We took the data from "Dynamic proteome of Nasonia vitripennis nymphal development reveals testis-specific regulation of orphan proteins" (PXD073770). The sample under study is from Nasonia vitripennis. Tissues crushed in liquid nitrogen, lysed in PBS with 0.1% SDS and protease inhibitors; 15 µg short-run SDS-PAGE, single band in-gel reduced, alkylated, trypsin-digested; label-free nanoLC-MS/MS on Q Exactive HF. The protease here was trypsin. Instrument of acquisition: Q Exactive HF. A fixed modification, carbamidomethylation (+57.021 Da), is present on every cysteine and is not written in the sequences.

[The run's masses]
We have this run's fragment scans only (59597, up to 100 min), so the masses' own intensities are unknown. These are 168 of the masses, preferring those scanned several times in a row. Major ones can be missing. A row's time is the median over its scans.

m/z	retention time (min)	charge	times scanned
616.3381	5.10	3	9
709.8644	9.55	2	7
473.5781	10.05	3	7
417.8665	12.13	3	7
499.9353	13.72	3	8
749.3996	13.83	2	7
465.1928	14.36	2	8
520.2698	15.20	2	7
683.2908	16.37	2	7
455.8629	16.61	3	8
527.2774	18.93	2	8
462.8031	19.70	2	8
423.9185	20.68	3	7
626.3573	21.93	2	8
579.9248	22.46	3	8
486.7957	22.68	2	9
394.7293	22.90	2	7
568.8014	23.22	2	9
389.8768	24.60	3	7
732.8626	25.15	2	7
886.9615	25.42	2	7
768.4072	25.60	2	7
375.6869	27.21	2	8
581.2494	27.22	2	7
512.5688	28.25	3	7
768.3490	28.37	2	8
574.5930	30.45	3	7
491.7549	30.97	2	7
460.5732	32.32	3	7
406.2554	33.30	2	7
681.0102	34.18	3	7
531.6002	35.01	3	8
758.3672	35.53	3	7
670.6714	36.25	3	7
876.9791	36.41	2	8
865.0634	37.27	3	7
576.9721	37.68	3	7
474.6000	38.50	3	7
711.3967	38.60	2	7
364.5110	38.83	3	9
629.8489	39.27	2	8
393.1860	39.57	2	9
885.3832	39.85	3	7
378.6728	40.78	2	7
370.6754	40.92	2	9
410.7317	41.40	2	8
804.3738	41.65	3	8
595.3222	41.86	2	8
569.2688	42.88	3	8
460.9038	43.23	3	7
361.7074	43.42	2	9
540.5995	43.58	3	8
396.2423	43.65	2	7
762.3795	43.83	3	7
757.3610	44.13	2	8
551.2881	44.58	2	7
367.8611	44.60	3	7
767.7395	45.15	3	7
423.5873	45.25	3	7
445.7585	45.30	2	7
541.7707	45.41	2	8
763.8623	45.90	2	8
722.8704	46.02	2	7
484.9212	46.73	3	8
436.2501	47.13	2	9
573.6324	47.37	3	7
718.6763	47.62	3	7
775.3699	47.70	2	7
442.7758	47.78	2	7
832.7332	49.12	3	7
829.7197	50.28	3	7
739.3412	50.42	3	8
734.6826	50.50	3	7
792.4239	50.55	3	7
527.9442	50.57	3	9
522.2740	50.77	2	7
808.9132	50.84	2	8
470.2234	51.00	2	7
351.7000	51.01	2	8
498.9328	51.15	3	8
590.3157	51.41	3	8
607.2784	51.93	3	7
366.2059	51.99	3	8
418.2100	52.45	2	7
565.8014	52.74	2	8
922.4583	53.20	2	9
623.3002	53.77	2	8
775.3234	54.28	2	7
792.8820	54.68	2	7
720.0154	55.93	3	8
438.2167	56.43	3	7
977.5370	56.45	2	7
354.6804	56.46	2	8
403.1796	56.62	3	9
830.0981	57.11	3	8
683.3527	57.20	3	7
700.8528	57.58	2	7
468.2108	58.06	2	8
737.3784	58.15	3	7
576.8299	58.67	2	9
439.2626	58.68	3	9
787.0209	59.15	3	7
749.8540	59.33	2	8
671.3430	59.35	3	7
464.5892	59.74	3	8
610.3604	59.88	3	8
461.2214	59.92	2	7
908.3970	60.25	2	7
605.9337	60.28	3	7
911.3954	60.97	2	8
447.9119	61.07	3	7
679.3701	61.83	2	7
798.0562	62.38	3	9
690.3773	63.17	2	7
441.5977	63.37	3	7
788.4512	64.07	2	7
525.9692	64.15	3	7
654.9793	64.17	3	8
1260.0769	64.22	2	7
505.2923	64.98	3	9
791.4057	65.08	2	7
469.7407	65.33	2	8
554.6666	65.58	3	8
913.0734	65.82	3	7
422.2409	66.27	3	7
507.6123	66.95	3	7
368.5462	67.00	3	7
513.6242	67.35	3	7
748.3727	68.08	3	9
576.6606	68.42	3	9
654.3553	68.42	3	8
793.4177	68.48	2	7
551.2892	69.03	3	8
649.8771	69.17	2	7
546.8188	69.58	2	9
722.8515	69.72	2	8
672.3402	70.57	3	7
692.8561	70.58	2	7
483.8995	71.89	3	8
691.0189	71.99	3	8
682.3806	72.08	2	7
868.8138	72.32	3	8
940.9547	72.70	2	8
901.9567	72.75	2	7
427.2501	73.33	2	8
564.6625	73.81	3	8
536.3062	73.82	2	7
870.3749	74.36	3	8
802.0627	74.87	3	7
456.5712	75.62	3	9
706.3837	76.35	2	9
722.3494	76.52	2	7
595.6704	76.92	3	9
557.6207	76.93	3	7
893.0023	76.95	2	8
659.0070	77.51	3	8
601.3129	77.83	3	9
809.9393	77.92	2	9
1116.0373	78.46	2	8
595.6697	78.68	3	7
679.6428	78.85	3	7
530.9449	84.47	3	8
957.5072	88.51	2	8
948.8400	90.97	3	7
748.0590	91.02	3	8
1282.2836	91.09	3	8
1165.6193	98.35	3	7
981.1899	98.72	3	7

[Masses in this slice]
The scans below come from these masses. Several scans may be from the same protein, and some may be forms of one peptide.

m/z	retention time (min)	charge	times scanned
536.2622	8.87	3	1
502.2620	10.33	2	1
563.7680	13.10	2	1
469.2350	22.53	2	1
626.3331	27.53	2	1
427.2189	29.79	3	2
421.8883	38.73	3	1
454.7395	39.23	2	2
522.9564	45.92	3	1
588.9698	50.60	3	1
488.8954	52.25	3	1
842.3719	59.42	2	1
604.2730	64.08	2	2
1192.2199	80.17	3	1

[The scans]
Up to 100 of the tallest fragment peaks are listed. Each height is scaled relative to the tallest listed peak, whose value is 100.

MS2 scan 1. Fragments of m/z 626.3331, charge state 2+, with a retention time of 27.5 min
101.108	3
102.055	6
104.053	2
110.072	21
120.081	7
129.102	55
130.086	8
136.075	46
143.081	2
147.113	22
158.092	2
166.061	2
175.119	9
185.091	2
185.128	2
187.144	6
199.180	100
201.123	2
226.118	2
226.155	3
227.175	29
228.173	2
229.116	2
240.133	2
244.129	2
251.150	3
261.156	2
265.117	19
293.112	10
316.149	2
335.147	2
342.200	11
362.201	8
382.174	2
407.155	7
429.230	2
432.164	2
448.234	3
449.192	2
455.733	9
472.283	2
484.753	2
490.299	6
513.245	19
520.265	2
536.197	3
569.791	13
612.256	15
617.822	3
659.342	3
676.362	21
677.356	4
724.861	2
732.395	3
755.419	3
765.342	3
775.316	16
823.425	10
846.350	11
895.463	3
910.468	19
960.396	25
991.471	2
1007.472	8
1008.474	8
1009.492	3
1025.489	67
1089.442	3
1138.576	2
Interpreted peaks: y1 +K at 147.113; y2 +N at 261.156; y3 +T at 362.201; y4 +K at 490.299; y6 +GE at 676.362; y7 +F at 823.425; y8 +S at 910.468; y8^2 at 455.733; y9 +D at 1025.489; y9^2 at 513.245; y10 +I at 1138.576; y10^2 at 569.791; b2 +LI at 227.175; b3 +D at 342.200; b4 +S at 429.230; y1-18 at 129.102; y1-17 at 130.086; y2-17 at 244.129; y4-18 at 472.283; y6-17 at 659.342; y9-18 at 1007.472; y9-17 at 1008.474; a2 at 199.180; p-17^2 at 617.822; internal ID-28 at 201.123; internal ID at 229.116; internal IDS at 316.149; internal DSFG at 407.155; Imm-K at 101.108; Imm-E at 102.055; Imm-F at 120.081
Candidate: LIDSFGEKTNK 0.99

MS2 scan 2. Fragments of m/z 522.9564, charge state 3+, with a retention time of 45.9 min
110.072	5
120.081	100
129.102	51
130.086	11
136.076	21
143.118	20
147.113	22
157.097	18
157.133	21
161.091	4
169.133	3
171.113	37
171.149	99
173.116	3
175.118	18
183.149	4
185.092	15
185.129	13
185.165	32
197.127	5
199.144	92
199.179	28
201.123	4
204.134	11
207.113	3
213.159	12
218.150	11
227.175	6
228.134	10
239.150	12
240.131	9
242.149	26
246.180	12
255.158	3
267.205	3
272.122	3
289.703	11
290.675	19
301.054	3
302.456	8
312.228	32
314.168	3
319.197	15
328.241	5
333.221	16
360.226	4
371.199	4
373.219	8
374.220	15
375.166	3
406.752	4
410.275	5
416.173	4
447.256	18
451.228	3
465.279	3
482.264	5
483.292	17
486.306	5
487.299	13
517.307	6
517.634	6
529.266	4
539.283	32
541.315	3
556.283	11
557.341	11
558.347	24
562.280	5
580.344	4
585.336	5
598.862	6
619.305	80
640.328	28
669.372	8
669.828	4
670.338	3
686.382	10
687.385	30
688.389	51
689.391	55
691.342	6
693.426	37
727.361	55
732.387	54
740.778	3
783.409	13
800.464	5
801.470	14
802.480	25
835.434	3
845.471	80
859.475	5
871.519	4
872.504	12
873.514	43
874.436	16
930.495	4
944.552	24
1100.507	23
Interpreted peaks: y1 +K at 147.113; y2 +A at 218.150; y3 +T at 319.197; y4 +Y at 482.264; y5 +G at 539.283; y6 +T at 640.328; y7 +S at 727.361; y8 +F at 874.436; b2 +SP at 185.092; b5 +VKA at 483.292; b5^2 at 242.149; b6 +P at 580.344; b6^2 at 290.675; b7 +L at 693.426; y1-18 at 129.102; y1-17 at 130.086; y2-17 at 201.123; b5-18 at 465.279; a2 at 157.097; internal KAPL at 410.275; Imm-F at 120.081; Imm-Y at 136.076
Candidate: SPVKAPLFSTGYTAK 0.99

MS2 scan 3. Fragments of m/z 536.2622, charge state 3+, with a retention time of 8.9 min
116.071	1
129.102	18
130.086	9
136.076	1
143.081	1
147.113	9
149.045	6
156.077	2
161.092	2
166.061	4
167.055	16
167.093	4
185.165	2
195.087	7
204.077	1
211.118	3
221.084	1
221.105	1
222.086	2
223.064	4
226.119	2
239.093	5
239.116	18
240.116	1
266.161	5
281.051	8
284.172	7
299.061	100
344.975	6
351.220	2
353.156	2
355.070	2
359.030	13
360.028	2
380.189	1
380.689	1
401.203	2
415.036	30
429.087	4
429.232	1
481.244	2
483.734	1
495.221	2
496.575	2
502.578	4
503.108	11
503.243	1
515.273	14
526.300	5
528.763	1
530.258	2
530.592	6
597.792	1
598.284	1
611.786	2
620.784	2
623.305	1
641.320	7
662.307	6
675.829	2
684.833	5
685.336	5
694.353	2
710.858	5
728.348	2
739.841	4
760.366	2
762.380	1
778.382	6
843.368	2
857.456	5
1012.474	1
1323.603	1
Interpreted peaks: y1 +K at 147.113; y2 +H at 284.172; y4 +LE at 526.300; y5 +D at 641.320; y6 +H at 778.382; y8 +YA at 1012.474; y11^2 +NKN at 684.833; y12^3 +H at 502.578; b2 +TH at 239.116; b3 +N at 353.156; b4 +K at 481.244; b8^2 at 483.734; b10^2 +DL at 597.792; b11 +E at 1323.603; b11^2 at 662.307; y1-18 at 129.102; y1-17 at 130.086; y2-18 at 266.161; y5-18 at 623.305; y6-18 at 760.366; y6-18^2 at 380.689; y11-18^2 at 675.829; b2-18 at 221.105; a2 at 211.118; p-18^3 at 530.258; p-17^3 at 530.592; internal HDLE at 495.221; Imm-Y at 136.076; y11^2 iso1 at 685.336
Candidate: THNKNYAHDLEHK 0.99

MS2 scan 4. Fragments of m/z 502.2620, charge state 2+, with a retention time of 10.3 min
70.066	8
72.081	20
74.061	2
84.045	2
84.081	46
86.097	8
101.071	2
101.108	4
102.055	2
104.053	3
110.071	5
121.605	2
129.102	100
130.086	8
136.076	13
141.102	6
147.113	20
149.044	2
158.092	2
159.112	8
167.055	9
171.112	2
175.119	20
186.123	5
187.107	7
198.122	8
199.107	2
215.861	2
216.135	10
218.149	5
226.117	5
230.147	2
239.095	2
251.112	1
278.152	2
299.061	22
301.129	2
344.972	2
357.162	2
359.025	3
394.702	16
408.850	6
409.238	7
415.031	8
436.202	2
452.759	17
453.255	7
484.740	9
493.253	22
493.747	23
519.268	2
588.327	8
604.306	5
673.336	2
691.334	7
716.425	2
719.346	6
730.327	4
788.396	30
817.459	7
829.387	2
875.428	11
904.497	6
Interpreted peaks: y1 +K at 147.113; y2 +M at 278.152; y5 +TPQ at 604.306; y7 +PS at 788.396; y7^2 at 394.702; y8 +S at 875.428; b2 +KS at 216.135; y1-18 at 129.102; y1-17 at 130.086; y6-18 at 673.336; b2-18 at 198.122; b2-17 at 199.107; a1 at 101.108; p-17^2 at 493.747; Imm-P at 70.066; Imm-T at 74.061; Imm-Q-17 at 84.045; Imm-K-17 at 84.081; Imm-Q at 101.071; Imm-M at 104.053
Candidate: KSPSTPQMK 0.90

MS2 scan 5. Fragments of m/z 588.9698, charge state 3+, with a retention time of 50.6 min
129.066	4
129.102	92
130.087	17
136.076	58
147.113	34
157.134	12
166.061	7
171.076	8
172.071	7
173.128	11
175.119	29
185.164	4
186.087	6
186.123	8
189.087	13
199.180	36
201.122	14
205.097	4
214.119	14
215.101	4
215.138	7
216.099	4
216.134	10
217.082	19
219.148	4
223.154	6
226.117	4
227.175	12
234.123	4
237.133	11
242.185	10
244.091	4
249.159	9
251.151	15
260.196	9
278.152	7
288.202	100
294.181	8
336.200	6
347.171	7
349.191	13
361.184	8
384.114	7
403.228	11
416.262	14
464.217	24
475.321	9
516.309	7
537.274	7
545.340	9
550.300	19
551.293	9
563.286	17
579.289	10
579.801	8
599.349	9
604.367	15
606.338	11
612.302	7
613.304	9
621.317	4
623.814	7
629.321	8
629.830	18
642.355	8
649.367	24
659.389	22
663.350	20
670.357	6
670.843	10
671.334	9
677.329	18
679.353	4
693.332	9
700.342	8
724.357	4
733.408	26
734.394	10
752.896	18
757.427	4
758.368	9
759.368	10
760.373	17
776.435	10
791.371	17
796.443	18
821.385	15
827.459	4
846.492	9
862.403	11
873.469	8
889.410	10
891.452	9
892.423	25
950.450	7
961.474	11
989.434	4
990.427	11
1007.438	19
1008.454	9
Interpreted peaks: y1 +K at 147.113; y2 +M at 278.152; y3 +A at 349.191; y4 +D at 464.217; y5 +V at 563.286; y6 +N at 677.329; y7 +N at 791.371; y8 +T at 892.423; y9 +D at 1007.438; b2 +LK at 242.185; b5 +GFV at 545.340; b6 +N at 659.389; y1-18 at 129.102; y1-17 at 130.087; y9-18 at 989.434; y9-17 at 990.427; b6-17 at 642.355; b13-17^2 at 700.342; internal FVN at 361.184
Candidate: LKGFVNVDTNNVDAMK 0.99

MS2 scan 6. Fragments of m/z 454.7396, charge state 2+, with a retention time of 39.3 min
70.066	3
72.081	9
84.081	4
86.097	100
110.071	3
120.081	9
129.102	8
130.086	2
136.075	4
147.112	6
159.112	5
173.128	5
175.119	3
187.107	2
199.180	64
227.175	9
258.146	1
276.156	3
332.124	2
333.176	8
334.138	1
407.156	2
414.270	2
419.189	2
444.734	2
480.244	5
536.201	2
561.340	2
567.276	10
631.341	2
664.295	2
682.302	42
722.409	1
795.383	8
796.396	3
Against scan 1, the neutral mass is about 343.19 Da lighter. The peaks in common include that scan's b2 and y1. Shifted by that mass: that scan's y6 to 333.176 (y3 here), y7 to 480.244 (y4 here), y8 to 567.276 (y5 here), y9 to 682.302 (y6 here), y10 to 795.383 (y7 here).
Interpreted peaks: y1 +K at 147.112; y2 +E at 276.156; y3 +G at 333.176; y4 +F at 480.244; y5 +S at 567.276; y6 +D at 682.302; y7 +I at 795.383; b2 +LI at 227.175; y1-18 at 129.102; y1-17 at 130.086; y2-18 at 258.146; y6-18 at 664.295; a2 at 199.180; internal FGE at 334.138; internal DSFG at 407.156; Imm-K-17 at 84.081; Imm-L/I at 86.097; Imm-F at 120.081
Candidate: LIDSFGEK 0.99

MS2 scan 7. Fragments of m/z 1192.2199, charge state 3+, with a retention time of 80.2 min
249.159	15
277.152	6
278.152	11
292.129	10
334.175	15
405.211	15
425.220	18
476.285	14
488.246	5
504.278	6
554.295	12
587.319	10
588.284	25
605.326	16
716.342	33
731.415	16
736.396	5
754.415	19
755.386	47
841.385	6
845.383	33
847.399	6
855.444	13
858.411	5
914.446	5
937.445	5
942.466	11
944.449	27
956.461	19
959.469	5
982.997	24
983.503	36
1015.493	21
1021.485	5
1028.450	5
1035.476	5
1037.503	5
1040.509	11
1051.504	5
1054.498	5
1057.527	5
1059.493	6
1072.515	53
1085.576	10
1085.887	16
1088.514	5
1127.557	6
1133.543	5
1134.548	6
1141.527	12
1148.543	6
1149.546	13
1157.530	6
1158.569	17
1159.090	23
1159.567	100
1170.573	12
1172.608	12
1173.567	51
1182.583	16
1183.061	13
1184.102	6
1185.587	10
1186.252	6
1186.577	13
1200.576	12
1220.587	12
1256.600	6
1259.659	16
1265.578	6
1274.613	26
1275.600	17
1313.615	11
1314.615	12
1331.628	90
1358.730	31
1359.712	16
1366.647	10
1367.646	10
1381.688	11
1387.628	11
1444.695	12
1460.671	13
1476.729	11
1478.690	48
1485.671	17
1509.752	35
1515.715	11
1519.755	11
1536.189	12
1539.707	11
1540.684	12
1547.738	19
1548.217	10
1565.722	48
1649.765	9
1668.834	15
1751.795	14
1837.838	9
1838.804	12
Interpreted peaks: y2 +MK at 278.152; y3 +F at 425.220; y4 +Y at 588.284; y6 +GA at 716.342; y7 +E at 845.383; y8 +V at 944.449; y9 +A at 1015.493; y10 +G at 1072.515; y11 +T at 1173.567; y12 +T at 1274.613; y13 +G at 1331.628; y14 +F at 1478.690; y15 +S at 1565.722; y16 +W at 1751.795; y19^2 +GSC at 1028.450; b2 +LY at 277.152; b3 +G at 334.175; b4 +A at 405.211; b5 +V at 504.278; b6 +T at 605.326; b12 at 1259.659; b13 +V at 1358.730; y10-18 at 1054.498; y12-18 at 1256.600; y13-18 at 1313.615; y13-17 at 1314.615; y14-18 at 1460.671; b6-18 at 587.319; b21-18^2 at 1141.527; a2 at 249.159; a5 at 476.285; internal YGA at 292.129
Candidate: LYGAVTPVKDQSVCGSCWSFGTTGAVEGAYFMK selected as M+1 0.75

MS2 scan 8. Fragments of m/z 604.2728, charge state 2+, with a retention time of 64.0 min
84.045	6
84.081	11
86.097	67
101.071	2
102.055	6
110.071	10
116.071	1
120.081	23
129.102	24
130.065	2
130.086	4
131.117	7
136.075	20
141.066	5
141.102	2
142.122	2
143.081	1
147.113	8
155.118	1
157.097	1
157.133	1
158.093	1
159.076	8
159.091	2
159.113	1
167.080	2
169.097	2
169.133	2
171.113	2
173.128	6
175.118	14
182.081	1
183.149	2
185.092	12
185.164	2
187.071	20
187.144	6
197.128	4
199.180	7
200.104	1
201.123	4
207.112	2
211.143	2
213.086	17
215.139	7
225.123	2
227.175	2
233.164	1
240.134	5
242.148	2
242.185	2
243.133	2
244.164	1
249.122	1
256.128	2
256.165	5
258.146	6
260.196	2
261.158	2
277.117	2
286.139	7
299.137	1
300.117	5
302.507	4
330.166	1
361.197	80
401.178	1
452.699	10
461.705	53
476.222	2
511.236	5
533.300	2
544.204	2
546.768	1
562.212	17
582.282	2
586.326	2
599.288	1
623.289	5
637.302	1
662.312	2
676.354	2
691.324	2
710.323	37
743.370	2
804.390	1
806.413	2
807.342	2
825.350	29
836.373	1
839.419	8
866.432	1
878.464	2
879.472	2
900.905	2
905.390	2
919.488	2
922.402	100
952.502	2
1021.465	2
Interpreted peaks: y1 +R at 175.118; y2 +W at 361.197; y3 +D at 476.222; y4 +F at 623.289; y5 +S at 710.323; y6 +D at 825.350; y7 +P at 922.402; y7^2 at 461.705; y8 +V at 1021.465; y8^2 at 511.236; b2 +AD at 187.071; b3 +V at 286.139; y1-17 at 158.093; y6-18 at 807.342; y7-18^2 at 452.699; a2 at 159.076; a3 at 258.146; internal VP-28 at 169.133; internal PD-28 at 185.092; internal VP at 197.128; internal PD at 213.086; internal PDS at 300.117; internal PDSFD at 562.212; Imm-F at 120.081; Imm-W at 159.091
Candidate: ADVPDSFDWR 0.99

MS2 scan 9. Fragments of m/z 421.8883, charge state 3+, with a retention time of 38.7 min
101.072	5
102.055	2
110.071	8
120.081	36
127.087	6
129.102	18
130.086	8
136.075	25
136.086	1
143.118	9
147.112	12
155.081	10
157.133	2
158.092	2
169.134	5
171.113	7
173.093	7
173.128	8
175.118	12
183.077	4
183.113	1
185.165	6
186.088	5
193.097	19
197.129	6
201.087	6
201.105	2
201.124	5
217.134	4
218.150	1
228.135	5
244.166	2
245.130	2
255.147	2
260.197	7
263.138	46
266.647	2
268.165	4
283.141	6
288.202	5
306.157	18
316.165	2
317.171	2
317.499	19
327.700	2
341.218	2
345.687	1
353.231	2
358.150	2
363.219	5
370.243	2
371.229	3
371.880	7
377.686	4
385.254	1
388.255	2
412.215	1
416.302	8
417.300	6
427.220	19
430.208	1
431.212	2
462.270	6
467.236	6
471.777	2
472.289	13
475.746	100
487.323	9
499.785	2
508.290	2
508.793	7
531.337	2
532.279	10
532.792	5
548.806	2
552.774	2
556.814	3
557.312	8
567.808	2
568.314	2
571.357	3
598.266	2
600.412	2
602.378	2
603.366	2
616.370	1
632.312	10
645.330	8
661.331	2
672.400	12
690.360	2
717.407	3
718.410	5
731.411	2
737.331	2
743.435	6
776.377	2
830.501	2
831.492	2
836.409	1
Interpreted peaks: y1 +R at 175.118; y2 +M at 306.157; y4 +YE at 598.266; y5^2 +R at 377.686; y6^2 +V at 427.220; y7^2 +P at 475.746; y7^3 at 317.499; y9^2 +AI at 567.808; b2 +EA at 201.087; y1-17 at 158.092; y5-17 at 737.331; y6-17 at 836.409; y7-17^2 at 467.236; b2-18 at 183.077; a1 at 102.055; a2 at 173.093; internal PVR at 353.231; internal PVRYE at 645.330; internal PVRYEM at 776.377; Imm-Y at 136.075; y9^2 iso1 at 568.314
Candidate: EAIPVRYEMR 0.99

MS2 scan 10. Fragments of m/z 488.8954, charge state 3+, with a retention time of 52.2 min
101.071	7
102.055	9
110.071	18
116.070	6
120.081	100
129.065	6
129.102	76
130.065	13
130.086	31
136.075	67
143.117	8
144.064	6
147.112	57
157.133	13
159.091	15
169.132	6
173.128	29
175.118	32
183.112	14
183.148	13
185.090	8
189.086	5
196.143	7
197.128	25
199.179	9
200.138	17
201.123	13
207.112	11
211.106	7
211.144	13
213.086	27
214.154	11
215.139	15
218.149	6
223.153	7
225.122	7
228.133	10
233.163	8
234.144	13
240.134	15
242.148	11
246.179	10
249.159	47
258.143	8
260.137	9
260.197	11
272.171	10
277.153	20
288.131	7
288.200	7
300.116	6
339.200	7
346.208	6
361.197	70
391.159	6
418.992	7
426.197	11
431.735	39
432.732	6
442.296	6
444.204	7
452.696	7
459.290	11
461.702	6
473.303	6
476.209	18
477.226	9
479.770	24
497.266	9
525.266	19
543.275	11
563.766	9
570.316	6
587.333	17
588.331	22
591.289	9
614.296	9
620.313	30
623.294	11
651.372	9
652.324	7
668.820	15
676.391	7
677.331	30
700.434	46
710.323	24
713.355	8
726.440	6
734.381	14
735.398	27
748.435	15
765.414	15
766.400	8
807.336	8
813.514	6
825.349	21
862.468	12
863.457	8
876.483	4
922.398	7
Relative to scan 8, the neutral mass is about 257.13 Da heavier. The peaks in common include that scan's y1, y2, y4, y5, y6, y7 and y7^2. Shifted by that mass: that scan's b2 to 444.204 (b4 here), b3 to 543.275 (b5 here).
Interpreted peaks: y1 +R at 175.118; y2 +W at 361.197; y4 +FD at 623.294; y5 +S at 710.323; y6 +D at 825.349; y7 +P at 922.398; y7^2 at 461.702; b2 +EK at 258.143; b4 +AD at 444.204; b5 +V at 543.275; y6-18 at 807.336; y7-18^2 at 452.696; b2-18 at 240.134; b4-18 at 426.197; b5-18 at 525.266; a1 at 102.055; internal PDS at 300.116; Imm-F at 120.081; Imm-W at 159.091
Candidate: EKADVPDSFDWR 0.99

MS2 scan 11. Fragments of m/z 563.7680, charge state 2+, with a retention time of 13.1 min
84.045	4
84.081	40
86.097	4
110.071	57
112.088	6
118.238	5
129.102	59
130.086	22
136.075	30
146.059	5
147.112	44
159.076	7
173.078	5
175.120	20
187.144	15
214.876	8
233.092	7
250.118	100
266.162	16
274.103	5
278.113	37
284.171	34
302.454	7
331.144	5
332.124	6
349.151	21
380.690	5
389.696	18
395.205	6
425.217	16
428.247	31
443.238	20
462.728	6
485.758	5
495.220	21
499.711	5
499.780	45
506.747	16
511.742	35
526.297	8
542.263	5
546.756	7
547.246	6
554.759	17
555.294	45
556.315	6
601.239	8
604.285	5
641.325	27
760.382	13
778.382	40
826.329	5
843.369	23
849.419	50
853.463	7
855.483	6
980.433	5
Relative to scan 3, the neutral mass is about 480.24 Da lighter. Shared peaks include scan 3's y1, y2, y4, y5 and y6. Moved by the same mass: scan 3's b11 to 843.369 (b7 here).
Interpreted peaks: y1 +K at 147.112; y2 +H at 284.171; y4 +LE at 526.297; y5 +D at 641.325; y6 +H at 778.382; y6^2 at 389.696; y7 +A at 849.419; y7^2 at 425.217; y8^2 +Y at 506.747; b2 +NY at 278.113; b3 +A at 349.151; b5 +HD at 601.239; b7 +LE at 843.369; b8 +H at 980.433; y1-18 at 129.102; y1-17 at 130.086; y2-18 at 266.162; y3-18 at 395.205; y6-18 at 760.382; y6-18^2 at 380.690; b3-18 at 331.144; b3-17 at 332.124; b7-17 at 826.329; a2 at 250.118; p-18^2 at 554.759; internal HDLE at 495.220; Imm-E-18 at 84.045; Imm-K-17 at 84.081; Imm-L/I at 86.097; Imm-H at 110.071; Imm-Y at 136.075
Candidate: NYAHDLEHK 0.99

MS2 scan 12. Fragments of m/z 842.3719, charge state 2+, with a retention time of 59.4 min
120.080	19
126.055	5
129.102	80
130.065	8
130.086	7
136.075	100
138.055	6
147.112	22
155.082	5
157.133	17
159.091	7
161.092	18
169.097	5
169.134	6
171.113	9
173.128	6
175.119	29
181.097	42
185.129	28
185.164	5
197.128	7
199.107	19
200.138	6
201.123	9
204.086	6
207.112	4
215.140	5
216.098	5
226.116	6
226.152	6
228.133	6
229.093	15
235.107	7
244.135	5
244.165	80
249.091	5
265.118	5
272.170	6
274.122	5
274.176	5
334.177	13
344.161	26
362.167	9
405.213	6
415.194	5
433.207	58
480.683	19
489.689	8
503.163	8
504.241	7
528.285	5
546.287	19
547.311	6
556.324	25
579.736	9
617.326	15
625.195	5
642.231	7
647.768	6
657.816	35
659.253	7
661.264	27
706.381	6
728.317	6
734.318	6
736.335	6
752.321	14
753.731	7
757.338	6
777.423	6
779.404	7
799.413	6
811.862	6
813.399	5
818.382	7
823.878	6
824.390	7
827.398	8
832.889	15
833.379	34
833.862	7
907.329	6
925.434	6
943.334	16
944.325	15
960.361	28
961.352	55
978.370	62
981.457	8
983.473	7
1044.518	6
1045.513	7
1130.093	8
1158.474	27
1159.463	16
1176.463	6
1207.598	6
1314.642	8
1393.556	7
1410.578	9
Interpreted peaks: y2 +AA at 161.092; y3 +I at 274.176; y7 at 706.381; y8 +A at 777.423; b2 +NN at 229.093; b4 +NC at 503.163; b6 +GV at 659.253; b8 +M(ox)T at 907.329; b9 +A at 978.370; b11 +PT at 1176.463; b13 +YA at 1410.578; b6-17 at 642.231; b9-18 at 960.361; b9-17 at 961.352; b11-18 at 1158.474; b11-17 at 1159.463; b13-17 at 1393.556; p-18^2 at 833.379; p-17^2 at 833.862; internal PTY-18 at 344.161; internal PTY at 362.167; internal APTY at 433.207; internal PTYAI at 546.287; internal PTYAIA at 617.326; Imm-Y at 136.075
Candidate: NNNCGVM(ox)TAPTYAIAA 0.90

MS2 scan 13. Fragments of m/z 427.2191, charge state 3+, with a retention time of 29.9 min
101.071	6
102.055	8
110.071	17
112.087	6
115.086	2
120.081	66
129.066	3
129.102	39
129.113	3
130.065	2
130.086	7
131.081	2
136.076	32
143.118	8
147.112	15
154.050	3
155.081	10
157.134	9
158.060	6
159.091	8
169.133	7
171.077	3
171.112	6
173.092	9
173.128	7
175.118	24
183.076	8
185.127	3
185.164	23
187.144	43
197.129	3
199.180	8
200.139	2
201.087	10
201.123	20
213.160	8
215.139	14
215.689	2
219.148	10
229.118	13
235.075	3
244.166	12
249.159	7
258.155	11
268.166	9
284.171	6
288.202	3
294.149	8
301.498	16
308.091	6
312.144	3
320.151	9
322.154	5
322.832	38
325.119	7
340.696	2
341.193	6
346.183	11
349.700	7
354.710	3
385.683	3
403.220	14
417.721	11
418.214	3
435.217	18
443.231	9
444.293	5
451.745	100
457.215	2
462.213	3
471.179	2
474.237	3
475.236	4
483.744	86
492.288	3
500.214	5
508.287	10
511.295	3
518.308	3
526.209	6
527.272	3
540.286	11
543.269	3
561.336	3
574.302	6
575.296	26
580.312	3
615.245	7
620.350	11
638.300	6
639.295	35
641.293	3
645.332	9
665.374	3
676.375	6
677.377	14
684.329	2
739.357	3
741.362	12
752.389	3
Against scan 9, the neutral mass is about 15.99 Da heavier. Recurring here: that scan's b2 and y1. Shifted by that mass, divided by the ion's charge: that scan's y2 to 322.154, y5^2 to 385.683, y6^2 to 435.217, y7^2 to 483.744, y7^3 to 322.832.
Interpreted peaks: y1 +R at 175.118; y2 +M(ox) at 322.154; y5^2 +RYE at 385.683; y6^2 +V at 435.217; y7^2 +P at 483.744; y7^3 at 322.832; y8^2 +I at 540.286; b2 +EA at 201.087; y2-64 at 258.155; y6-64^2 at 403.220; y7-64^2 at 451.745; y8-64^2 at 508.287; b2-18 at 183.076; a1 at 102.055; a2 at 173.092; Imm-R-17 at 112.087; Imm-R at 129.113; Imm-Y at 136.076
Candidate: EAIPVRYEM(ox)R 0.99

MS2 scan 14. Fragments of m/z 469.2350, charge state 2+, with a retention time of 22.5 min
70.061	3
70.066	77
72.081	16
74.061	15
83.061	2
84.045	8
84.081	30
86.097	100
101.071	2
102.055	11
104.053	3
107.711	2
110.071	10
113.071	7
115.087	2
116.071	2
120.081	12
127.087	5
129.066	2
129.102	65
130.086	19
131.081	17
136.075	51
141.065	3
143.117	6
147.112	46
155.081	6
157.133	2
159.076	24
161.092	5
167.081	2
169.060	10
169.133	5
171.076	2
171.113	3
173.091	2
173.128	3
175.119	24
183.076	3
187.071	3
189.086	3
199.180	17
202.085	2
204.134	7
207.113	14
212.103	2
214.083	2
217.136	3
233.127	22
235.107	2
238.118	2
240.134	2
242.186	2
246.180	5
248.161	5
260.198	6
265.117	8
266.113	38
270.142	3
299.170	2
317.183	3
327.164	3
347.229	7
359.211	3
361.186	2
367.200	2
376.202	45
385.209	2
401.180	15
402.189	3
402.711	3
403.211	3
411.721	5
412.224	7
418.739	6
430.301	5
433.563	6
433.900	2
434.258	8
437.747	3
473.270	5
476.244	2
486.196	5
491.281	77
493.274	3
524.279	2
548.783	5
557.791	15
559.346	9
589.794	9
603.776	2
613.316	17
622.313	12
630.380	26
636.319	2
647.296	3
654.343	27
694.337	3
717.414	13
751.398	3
Interpreted peaks: y1 +K at 147.112; y2 +I at 260.198; y3 +S at 347.229; y4 +S at 434.258; y5 +G at 491.281; y6 +Y at 654.343; y7 +P at 751.398; y7^2 at 376.202; b2 +EG at 187.071; y1-18 at 129.102; y1-17 at 130.086; y2-18 at 242.186; y5-18 at 473.270; y7-18^2 at 367.200; b2-18 at 169.060; b3-18 at 266.113; b5-18 at 486.196; a1 at 102.055; a2 at 159.076; internal GP-28 at 127.087; internal GP at 155.081; Imm-P at 70.066; Imm-E-18 at 84.045; Imm-K-17 at 84.081; Imm-L/I at 86.097; Imm-Y at 136.075
Candidate: EGPYGSSIK 0.99

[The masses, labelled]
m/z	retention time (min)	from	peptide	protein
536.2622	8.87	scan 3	THNKNYAHDLEHK	Uncharacterized protein (A0A7M7GAV4)
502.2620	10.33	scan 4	KSPSTPQMK	Uncharacterized protein (A0A7M7GAV4)
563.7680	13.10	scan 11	NYAHDLEHK	Uncharacterized protein (A0A7M7GAV4)
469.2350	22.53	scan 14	EGPYGSSIK	Uncharacterized protein (A0A7M7GAV4)
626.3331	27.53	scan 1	LIDSFGEKTNK	Uncharacterized protein (A0A7M7GAV4)
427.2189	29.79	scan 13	EAIPVRYEM(ox)R	Uncharacterized protein (A0A7M7GAV4)
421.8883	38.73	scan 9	EAIPVRYEMR	Uncharacterized protein (A0A7M7GAV4)
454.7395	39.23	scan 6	LIDSFGEK	Uncharacterized protein (A0A7M7GAV4)
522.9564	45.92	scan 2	SPVKAPLFSTGYTAK	Uncharacterized protein (A0A7M7GAV4)
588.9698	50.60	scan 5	LKGFVNVDTNNVDAMK	Uncharacterized protein (A0A7M7GAV4)
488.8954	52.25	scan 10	EKADVPDSFDWR	Uncharacterized protein (A0A7M7GAV4)
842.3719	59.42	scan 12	NNNCGVM(ox)TAPTYAIAA	Uncharacterized protein (A0A7M7GAV4)
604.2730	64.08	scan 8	ADVPDSFDWR	Uncharacterized protein (A0A7M7GAV4)
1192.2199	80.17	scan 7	LYGAVTPVKDQSVCGSCWSFGTTGAVEGAYFMK selected as M+1 (uncertain)	Uncharacterized protein (A0A7M7GAV4), if the peptide is right

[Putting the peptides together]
- Scans 1, 2, 3, 4, 5, 6, 8, 9, 10, 11, 12, 13 and 14: 12 peptides of Uncharacterized protein (100119862, A0A7M7GAV4). These scans cover residues 21-35, 77-85, 141-151, 160-178, 254-266, 330-341, 443-458 and 538-553 of its 553 residues. Scan 7 may belong here too.